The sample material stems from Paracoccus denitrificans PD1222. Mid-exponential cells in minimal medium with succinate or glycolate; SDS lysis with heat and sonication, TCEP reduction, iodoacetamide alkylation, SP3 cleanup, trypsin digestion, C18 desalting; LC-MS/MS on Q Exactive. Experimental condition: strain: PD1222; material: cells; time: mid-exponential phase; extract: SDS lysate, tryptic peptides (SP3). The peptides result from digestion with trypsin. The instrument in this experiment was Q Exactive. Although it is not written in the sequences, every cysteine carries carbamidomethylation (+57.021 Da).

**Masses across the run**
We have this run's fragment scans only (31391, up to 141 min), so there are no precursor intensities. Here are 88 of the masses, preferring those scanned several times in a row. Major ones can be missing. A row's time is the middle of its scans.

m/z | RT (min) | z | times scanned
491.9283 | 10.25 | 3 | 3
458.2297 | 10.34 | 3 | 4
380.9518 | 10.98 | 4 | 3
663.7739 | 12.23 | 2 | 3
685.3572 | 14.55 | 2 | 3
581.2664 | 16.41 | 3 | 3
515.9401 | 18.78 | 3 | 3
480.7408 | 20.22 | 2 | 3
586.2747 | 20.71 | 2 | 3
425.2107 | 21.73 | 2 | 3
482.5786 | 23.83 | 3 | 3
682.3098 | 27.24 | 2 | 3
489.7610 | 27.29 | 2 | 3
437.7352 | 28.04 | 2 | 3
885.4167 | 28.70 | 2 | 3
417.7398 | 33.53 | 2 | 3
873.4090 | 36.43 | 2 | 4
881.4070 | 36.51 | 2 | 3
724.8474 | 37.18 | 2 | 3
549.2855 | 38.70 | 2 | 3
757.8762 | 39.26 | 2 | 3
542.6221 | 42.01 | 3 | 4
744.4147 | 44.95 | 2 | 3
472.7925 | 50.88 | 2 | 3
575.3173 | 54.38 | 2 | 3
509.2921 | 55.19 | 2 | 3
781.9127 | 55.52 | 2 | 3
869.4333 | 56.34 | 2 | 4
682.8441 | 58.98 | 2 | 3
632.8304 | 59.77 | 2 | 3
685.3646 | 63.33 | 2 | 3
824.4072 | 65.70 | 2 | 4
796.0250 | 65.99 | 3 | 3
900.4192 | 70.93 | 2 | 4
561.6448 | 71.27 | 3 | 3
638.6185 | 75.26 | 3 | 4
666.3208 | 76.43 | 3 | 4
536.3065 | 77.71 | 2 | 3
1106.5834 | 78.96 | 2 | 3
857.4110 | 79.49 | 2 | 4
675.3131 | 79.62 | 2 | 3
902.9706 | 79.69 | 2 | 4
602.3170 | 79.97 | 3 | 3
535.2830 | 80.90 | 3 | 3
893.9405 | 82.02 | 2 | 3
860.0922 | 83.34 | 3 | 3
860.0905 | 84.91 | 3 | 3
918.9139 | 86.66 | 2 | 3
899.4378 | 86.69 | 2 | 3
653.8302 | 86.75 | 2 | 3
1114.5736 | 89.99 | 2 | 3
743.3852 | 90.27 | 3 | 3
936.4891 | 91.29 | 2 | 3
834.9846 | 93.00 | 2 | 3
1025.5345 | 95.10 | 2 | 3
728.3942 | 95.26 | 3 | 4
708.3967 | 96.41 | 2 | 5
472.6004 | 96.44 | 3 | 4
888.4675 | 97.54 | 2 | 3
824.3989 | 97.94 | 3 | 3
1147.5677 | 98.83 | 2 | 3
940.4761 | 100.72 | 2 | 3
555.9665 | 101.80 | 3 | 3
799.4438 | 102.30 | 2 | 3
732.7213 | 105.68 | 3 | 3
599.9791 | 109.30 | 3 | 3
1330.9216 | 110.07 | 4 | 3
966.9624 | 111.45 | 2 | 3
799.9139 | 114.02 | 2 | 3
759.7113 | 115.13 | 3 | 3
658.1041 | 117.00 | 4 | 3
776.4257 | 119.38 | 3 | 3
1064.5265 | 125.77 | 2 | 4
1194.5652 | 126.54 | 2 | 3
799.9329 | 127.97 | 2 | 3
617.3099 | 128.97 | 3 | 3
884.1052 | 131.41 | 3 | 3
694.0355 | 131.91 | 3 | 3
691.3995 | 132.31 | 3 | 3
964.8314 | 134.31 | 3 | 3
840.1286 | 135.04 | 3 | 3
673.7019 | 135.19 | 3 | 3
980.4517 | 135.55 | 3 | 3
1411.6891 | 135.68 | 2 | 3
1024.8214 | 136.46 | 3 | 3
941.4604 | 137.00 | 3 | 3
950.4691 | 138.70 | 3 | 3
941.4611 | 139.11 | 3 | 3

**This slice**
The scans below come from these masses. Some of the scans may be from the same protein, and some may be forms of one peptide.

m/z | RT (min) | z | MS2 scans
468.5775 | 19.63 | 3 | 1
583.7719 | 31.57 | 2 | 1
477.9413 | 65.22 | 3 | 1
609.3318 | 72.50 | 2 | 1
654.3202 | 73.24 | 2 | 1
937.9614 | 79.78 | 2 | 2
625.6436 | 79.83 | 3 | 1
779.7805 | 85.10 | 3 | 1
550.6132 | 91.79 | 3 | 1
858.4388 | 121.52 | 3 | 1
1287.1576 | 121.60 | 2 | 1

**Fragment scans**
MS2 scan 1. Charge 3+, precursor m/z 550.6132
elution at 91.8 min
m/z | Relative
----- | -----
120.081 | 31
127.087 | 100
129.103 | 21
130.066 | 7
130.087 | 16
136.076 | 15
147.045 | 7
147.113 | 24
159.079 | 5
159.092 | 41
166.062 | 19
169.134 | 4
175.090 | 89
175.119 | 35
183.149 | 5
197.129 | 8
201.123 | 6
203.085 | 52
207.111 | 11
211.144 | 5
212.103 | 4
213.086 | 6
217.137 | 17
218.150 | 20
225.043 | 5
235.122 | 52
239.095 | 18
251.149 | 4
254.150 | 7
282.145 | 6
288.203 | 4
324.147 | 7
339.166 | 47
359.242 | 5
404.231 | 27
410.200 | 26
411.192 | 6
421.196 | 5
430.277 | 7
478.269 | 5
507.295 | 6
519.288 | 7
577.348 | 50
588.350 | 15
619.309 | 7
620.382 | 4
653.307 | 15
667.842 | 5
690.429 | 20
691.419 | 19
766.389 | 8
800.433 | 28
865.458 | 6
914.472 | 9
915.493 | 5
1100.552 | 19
Top candidate: AMLPHWNPDALWAK
Assignment confidence: 99%
Peak assignments: 129.103 y1-H2O; 130.087 y1-NH3; 147.113 y1; 159.092 Imm-W; 175.090 a2; 201.123 y2-NH3; 203.085 b2; 218.150 y2; 404.231 y3; 421.196 PHW internal; 588.350 y5; 619.309 y10++; 667.842 y11++; 800.433 y7; 914.472 y8; 1100.552 y9

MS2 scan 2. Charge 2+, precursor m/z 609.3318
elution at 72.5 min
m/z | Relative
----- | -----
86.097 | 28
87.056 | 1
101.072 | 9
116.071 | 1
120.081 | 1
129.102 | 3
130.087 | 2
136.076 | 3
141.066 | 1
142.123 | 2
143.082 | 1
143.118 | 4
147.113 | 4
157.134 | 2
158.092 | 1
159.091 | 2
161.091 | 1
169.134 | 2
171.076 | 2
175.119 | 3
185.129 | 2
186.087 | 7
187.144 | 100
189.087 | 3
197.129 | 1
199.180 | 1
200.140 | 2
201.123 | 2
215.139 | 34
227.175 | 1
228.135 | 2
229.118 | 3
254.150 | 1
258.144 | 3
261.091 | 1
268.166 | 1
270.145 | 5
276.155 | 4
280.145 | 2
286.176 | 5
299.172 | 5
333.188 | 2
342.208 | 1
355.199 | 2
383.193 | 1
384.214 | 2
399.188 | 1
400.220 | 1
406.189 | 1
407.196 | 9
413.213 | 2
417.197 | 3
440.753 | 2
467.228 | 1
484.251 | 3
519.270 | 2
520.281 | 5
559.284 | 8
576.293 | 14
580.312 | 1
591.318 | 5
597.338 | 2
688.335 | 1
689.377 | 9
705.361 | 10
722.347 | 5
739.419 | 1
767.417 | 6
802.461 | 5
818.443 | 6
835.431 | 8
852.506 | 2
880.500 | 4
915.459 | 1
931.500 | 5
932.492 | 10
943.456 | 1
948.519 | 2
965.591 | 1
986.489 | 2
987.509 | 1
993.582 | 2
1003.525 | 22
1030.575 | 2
Top candidate: TLANLNALMEK
Assignment confidence: 99%
Peak assignments: 86.097 Imm-L/I; 87.056 Imm-N; 129.102 y1-H2O; 130.087 y1-NH3; 147.113 y1; 157.134 LA-CO internal; 158.092 AN-CO internal; 185.129 LA internal; 186.087 AN internal; 187.144 a2; 197.129 b2-H2O; 200.140 NL-CO internal; 215.139 b2; 228.135 NL internal; 258.144 y2-H2O; 261.091 ME internal; 268.166 b3-H2O; 276.155 y2; 286.176 b3; 299.172 LAN internal; 383.193 b4-NH3; 400.220 b4; 407.196 y3; 413.213 ANLN internal; 520.281 y4; 591.318 y5; 688.335 y6-NH3; 705.361 y6; 818.443 y7; 915.459 y8-NH3; 932.492 y8; 1003.525 y9
Probably mixed in: TRPGGLGQLIIYPEGTR/3 at m/z 610.01, with 175.119 y1; 333.188 y3; 559.284 y5; 722.347 y6; 767.417 b8; 835.431 y7; 880.500 b9; 948.519 y8; 993.582 b10

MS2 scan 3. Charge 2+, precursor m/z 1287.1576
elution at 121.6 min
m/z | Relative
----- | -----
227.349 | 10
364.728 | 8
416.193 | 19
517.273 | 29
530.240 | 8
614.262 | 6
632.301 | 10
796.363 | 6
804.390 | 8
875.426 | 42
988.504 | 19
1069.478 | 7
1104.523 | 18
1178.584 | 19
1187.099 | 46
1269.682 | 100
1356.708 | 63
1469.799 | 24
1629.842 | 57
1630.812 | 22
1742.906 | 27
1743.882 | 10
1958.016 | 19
Top candidate: SLPGFNNTLCLSPALIATADNIDR
Assignment confidence: 99%
Peak assignments: 416.193 PGFN internal; 517.273 y4; 530.240 PGFNN internal; 632.301 y5; 804.390 y7; 875.426 y8; 988.504 y9; 1104.523 b10; 1178.584 y22-NH3++; 1187.099 y22++; 1269.682 y12; 1356.708 y13; 1469.799 y14; 1629.842 y15; 1742.906 y16; 1958.016 y18

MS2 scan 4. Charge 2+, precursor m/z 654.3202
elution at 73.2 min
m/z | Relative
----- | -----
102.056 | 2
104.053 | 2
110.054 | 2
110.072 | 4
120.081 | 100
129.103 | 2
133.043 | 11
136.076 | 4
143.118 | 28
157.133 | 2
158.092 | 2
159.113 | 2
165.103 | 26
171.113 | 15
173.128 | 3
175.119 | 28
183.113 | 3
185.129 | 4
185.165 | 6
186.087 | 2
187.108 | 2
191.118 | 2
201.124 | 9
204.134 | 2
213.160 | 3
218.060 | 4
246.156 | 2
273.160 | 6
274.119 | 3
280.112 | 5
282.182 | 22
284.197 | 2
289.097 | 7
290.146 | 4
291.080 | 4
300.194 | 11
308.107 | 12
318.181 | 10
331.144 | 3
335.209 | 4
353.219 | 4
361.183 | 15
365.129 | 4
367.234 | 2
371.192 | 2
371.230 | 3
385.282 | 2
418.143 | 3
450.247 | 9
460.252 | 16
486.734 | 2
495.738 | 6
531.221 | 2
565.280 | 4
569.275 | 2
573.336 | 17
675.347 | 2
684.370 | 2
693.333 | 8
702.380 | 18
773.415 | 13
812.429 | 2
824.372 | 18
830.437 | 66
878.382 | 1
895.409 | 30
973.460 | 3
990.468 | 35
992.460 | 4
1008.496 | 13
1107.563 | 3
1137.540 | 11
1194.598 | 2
Top candidate: GLFCGAELVADR
Assignment confidence: 90%
Peak assignments: 102.056 Imm-E; 120.081 Imm-F; 133.043 Imm-C(cam); 143.118 a2; 158.092 y1-NH3; 171.113 b2; 175.119 y1; 185.165 LV-CO internal; 213.160 LV internal; 218.060 CG internal; 280.112 FC-CO internal; 284.197 LVA internal; 289.097 CGA internal; 290.146 y2; 308.107 FC internal; 318.181 b3; 361.183 y3; 365.129 FCG internal; 371.192 GAEL internal; 418.143 CGAE internal; 460.252 y4; 486.734 y9-H2O++; 495.738 y9++; 569.275 y10++; 573.336 y5; 684.370 y6-H2O; 702.380 y6; 773.415 y7; 812.429 y8-H2O; 830.437 y8; 990.468 y9; 1137.540 y10

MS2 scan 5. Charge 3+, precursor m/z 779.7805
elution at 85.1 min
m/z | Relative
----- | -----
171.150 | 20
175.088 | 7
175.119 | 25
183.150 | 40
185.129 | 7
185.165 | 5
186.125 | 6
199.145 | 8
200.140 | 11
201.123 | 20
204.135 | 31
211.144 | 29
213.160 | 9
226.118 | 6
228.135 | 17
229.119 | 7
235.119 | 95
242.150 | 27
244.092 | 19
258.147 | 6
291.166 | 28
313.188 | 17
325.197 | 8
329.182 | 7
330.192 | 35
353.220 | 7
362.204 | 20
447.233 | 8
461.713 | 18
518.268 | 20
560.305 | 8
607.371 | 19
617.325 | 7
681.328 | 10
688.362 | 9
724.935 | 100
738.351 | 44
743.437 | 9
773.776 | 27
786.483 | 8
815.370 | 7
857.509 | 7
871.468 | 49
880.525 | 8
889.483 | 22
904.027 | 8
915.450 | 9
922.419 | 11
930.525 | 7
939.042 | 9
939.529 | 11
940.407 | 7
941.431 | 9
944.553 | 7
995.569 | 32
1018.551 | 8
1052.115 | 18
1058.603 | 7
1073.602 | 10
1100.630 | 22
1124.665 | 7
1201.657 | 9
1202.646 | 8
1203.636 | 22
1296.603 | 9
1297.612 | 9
Top candidate: HPILAELDPARPILIAGPTASGK
Assignment confidence: 99%
Peak assignments: 183.150 PI-CO internal; 185.129 LA internal; 186.125 y2-H2O; 201.123 LD-CO internal; 204.135 y2; 211.144 PI internal; 226.118 AGP internal; 229.119 LD internal; 235.119 b2; 242.150 IAG internal; 291.166 y3; 325.197 PAR internal; 330.192 b3-H2O; 362.204 y4; 560.305 y6; 617.325 y7; 688.362 y8; 724.935 y15++; 773.776 parent-H2O+++; 871.468 b8-H2O; 880.525 b17-H2O++; 889.483 b8; 930.525 y19-NH3++; 995.569 y20++; 1052.115 y21++; 1058.603 b21-H2O++; 1100.630 y22++; 1124.665 y12

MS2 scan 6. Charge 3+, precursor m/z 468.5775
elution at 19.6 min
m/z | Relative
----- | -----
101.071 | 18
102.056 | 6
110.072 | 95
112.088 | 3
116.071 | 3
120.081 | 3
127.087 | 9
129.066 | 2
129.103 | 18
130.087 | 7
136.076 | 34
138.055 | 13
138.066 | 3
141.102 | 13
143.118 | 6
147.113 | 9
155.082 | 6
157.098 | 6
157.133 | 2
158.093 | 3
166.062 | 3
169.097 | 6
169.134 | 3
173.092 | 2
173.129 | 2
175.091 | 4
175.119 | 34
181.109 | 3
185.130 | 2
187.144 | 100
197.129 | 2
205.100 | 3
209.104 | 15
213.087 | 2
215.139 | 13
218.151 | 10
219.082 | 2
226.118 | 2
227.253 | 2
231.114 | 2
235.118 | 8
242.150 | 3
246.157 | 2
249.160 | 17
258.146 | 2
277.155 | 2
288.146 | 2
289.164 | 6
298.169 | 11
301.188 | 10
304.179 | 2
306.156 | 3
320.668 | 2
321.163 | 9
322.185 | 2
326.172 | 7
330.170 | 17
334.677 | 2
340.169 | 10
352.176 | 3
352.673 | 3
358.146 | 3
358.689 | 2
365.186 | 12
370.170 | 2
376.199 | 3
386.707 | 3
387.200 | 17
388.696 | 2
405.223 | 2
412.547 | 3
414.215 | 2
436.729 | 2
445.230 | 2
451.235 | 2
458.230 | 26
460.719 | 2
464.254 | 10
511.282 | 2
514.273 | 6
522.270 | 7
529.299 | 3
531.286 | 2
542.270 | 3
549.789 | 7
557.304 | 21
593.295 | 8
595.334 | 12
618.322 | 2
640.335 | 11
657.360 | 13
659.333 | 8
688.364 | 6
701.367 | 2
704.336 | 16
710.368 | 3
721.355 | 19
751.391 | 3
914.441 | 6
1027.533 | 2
Top candidate: APHALYGHVAPDR
Assignment confidence: 99%
Peak assignments: 110.072 Imm-H; 112.088 Imm-R-NH3; 136.076 Imm-Y; 141.102 a2; 158.093 y1-NH3; 169.097 b2; 175.119 y1; 288.146 b3-H2O; 306.156 b3; 370.170 y3-NH3; 376.199 y7++; 387.200 y3; 405.223 HVAP internal; 412.547 y11+++; 458.230 y4; 514.273 y9++; 549.789 y10++; 557.304 y5; 618.322 y11++; 710.368 b7; 751.391 y7; 914.441 y8; 1027.533 y9

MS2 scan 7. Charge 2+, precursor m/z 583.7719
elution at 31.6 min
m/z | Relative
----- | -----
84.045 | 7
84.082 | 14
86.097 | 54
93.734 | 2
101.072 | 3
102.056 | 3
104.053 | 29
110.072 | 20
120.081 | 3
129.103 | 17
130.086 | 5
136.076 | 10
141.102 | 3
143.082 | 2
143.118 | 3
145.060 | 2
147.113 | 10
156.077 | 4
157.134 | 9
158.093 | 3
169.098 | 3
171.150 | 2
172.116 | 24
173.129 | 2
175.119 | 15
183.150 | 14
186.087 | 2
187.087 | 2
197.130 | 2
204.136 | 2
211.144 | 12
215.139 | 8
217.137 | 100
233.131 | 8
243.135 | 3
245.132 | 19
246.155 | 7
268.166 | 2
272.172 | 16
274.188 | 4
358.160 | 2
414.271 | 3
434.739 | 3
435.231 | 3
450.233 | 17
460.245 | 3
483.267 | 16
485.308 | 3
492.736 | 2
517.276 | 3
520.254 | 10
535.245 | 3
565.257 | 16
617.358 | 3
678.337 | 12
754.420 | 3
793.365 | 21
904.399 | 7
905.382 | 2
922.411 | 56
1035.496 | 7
Top candidate: MIEDLDSSTR
Assignment confidence: 99%
Peak assignments: 84.045 Imm-E-H2O; 86.097 Imm-L/I; 102.056 Imm-E; 104.053 Imm-M; 158.093 y1-NH3; 175.119 y1; 215.139 IE-CO internal; 217.137 a2; 243.135 IE internal; 245.132 b2; 358.160 IED internal; 450.233 y4; 565.257 y5; 678.337 y6; 793.365 y7; 904.399 y8-H2O; 905.382 y8-NH3; 922.411 y8; 1035.496 y9

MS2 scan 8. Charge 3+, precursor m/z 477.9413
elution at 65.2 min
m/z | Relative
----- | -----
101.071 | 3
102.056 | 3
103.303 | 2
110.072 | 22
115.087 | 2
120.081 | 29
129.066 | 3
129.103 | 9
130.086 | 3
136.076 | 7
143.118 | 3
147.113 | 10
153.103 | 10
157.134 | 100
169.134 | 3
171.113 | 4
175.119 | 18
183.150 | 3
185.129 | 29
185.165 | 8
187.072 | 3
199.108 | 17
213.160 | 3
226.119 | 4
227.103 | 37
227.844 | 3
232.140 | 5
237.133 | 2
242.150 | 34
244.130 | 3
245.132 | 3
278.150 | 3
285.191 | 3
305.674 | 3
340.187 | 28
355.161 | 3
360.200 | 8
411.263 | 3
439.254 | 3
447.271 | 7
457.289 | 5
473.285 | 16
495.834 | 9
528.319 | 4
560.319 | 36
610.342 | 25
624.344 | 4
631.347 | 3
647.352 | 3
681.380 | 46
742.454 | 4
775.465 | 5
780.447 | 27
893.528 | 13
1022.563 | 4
Top candidate: AIGAPELVAHLQGR
Assignment confidence: 99%
Peak assignments: 101.071 Imm-Q; 102.056 Imm-E; 110.072 Imm-H; 129.066 GA internal; 143.118 IG-CO internal; 157.134 a2; 171.113 IG internal; 175.119 y1; 185.129 b2; 185.165 LV-CO internal; 199.108 PE-CO internal; 213.160 LV internal; 226.119 GAP internal; 227.103 PE internal; 232.140 y2; 242.150 b3; 305.674 y5++; 340.187 PEL internal; 355.161 GAPE internal; 360.200 y3; 439.254 PELV internal; 447.271 y8++; 473.285 y4; 560.319 y10++; 610.342 y5; 624.344 y12++; 647.352 PELVAH internal; 681.380 y6; 780.447 y7; 893.528 y8

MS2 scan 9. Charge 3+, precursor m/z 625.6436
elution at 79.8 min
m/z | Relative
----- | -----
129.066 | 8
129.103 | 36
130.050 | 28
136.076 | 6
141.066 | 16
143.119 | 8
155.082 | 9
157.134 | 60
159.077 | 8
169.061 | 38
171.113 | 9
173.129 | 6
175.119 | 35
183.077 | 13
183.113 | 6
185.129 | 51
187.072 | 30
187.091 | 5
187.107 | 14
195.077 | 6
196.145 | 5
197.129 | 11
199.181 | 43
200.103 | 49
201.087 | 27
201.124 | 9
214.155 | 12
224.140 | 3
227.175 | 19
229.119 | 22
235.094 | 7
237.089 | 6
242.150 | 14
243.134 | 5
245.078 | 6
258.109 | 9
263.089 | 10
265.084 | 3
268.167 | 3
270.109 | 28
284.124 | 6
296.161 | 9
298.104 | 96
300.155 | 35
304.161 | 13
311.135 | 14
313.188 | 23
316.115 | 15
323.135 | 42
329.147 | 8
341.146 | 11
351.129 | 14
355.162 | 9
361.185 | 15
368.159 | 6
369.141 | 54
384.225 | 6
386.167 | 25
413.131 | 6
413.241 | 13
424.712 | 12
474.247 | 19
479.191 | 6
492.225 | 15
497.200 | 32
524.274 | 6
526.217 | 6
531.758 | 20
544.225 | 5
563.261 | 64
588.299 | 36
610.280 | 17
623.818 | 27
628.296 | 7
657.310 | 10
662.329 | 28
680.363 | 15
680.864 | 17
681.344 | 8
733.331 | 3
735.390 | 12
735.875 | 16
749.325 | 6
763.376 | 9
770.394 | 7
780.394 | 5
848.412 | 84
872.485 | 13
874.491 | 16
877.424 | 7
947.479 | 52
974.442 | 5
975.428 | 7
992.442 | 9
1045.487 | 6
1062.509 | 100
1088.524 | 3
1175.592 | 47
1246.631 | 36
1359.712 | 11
Top candidate: IIEDEGLLDNTVAMGER
Assignment confidence: 99%
Peak assignments: 175.119 y1; 199.181 a2; 227.175 b2; 304.161 y2; 361.185 y3; 492.225 y4; 563.261 y5; 657.310 b6; 662.329 y6; 763.376 y7; 770.394 b7; 877.424 y8; 974.442 y9-H2O; 975.428 y9-NH3; 992.442 y9

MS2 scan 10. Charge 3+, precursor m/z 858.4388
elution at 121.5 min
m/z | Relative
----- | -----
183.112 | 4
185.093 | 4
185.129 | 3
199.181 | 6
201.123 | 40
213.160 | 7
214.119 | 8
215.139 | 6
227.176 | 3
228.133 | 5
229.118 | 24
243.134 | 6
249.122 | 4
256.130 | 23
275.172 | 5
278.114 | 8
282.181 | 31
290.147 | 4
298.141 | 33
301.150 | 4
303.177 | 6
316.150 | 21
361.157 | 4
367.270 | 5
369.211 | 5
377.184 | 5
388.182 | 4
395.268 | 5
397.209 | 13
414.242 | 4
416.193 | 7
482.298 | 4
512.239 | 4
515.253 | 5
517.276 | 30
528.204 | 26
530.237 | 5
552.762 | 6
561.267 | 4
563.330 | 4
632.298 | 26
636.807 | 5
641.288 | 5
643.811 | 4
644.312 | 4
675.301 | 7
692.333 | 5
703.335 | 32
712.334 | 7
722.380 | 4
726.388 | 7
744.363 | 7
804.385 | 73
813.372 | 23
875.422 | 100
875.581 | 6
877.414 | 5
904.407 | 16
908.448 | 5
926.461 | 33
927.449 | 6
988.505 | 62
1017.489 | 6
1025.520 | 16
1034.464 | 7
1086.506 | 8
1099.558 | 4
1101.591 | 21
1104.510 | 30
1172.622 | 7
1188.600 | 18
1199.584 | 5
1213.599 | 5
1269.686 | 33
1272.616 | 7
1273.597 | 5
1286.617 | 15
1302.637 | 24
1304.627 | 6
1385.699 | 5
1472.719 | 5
Same neutral mass as scan 3, at another charge and at about the same time. The peaks in common include that scan's b10, y4, y5, y7, y8, y9 and y12.
Top candidate: SLPGFNNTLCLSPALIATADNIDR
Assignment confidence: 99%
Peak assignments: 183.112 b2-H2O; 185.093 SP internal; 185.129 AL internal; 199.181 LI-CO internal; 201.123 b2; 215.139 TL internal; 227.176 LI internal; 228.133 NI internal; 256.130 SPA internal; 282.181 PAL internal; 290.147 y2; 369.211 LSPA internal; 395.268 PALI internal; 416.193 PGFN internal; 517.276 y4; 530.237 PGFNN internal; 632.298 y5; 703.335 y6; 712.334 b7-H2O; 726.388 y14-H2O++; 804.385 y7; 875.422 y8; 927.449 b9-NH3; 988.505 y9; 1086.506 b10-H2O; 1101.591 y10; 1104.510 b10; 1172.622 y11; 1199.584 b11-H2O; 1269.686 y12; 1286.617 b12-H2O; 1304.627 b12; 1472.719 b14
Probably mixed in: DLSVNYVLTALHDADA/2 at m/z 858.93, with 229.118 b2; 316.150 b3; 528.204 y5; 641.288 y6; 813.372 y8; 926.461 y9; 1025.520 y10; 1302.637 y12

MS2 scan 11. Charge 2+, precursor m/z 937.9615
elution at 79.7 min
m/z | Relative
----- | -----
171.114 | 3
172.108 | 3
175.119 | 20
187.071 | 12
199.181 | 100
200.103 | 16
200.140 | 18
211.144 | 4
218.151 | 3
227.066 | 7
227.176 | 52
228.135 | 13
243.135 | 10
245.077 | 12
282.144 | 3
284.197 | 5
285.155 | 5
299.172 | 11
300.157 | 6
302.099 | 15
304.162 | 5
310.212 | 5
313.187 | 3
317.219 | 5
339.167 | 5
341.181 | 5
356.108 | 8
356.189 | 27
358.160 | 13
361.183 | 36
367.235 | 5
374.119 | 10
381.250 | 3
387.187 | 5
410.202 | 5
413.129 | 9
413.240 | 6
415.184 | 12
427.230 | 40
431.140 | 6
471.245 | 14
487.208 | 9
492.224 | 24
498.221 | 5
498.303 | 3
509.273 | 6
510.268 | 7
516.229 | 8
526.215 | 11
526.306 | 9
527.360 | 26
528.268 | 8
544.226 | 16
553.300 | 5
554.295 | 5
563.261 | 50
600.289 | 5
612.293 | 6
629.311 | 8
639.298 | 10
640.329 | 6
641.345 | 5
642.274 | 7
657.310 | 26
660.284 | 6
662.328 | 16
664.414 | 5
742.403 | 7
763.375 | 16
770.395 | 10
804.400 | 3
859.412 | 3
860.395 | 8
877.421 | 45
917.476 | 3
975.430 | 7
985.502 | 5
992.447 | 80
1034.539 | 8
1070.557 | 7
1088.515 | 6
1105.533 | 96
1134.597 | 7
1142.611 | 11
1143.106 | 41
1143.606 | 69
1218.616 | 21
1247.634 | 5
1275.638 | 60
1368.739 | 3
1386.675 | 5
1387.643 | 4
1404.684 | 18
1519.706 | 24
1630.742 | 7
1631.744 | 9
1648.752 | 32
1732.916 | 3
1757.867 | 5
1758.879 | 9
Same neutral mass as scan 9, in a different charge state and at about the same time. The peaks in common include scan 9's y2, y3, y4, y5, y6, y7, y8 and y9.
Top candidate: IIEDEGLLDNTVAMGER
Assignment confidence: 99%
Peak assignments: 171.114 GL internal; 175.119 y1; 187.071 EG internal; 199.181 a2; 227.066 ED-H2O internal; 227.176 b2; 243.135 IE internal; 245.077 ED internal; 282.144 EGL-H2O internal; 284.197 GLL internal; 300.157 EGL internal; 302.099 DEG internal; 304.162 y2; 356.108 EDE-H2O internal; 358.160 IED internal; 361.183 y3; 374.119 EDE internal; 413.240 EGLL internal; 415.184 DEGL internal; 431.140 EDEG internal; 471.245 b4; 492.224 y4; 563.261 y5; 600.289 b5; 629.311 y12-H2O++; 639.298 b6-H2O; 657.310 b6; 662.328 y6; 742.403 a7; 763.375 y7; 770.395 b7; 859.412 y8-H2O; 860.395 y8-NH3; 877.421 y8; 975.430 y9-NH3; 992.447 y9; 1088.515 y10-NH3; 1105.533 y10; 1218.616 y11; 1275.638 y12; 1386.675 y13-H2O; 1387.643 y13-NH3; 1404.684 y13; 1519.706 y14; 1630.742 y15-H2O; 1631.744 y15-H2O 13C; 1648.752 y15

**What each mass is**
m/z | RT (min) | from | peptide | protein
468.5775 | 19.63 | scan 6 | APHALYGHVAPDR | miaA
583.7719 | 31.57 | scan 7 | MIEDLDSSTR | miaA
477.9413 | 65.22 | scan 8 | AIGAPELVAHLQGR | miaA
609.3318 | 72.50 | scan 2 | TLANLNALMEK | hpa/tpa
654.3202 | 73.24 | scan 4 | GLFCGAELVADR | hpa/tpa
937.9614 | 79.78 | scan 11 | IIEDEGLLDNTVAMGER | hpa/tpa
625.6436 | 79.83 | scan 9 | IIEDEGLLDNTVAMGER | hpa/tpa
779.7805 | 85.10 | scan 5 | HPILAELDPARPILIAGPTASGK | miaA
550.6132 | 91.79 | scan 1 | AMLPHWNPDALWAK | miaA
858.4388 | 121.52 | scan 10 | SLPGFNNTLCLSPALIATADNIDR | hpa/tpa
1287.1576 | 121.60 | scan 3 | SLPGFNNTLCLSPALIATADNIDR | hpa/tpa

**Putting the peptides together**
- Scans 1, 5, 6, 7 and 8: 5 peptides of tRNA dimethylallyltransferase (miaA, A1B964). These scans cover residues 5-27, 69-81, 151-160 and 236-263 of its 302 residues.
- Scans 2, 3, 4, 9, 10 and 11: 4 peptides of Hypotaurine/taurine--pyruvate aminotransferase (hpa/tpa, A1B9Z3). These scans cover residues 342-369, 380-391 and 422-445 of its 459 residues.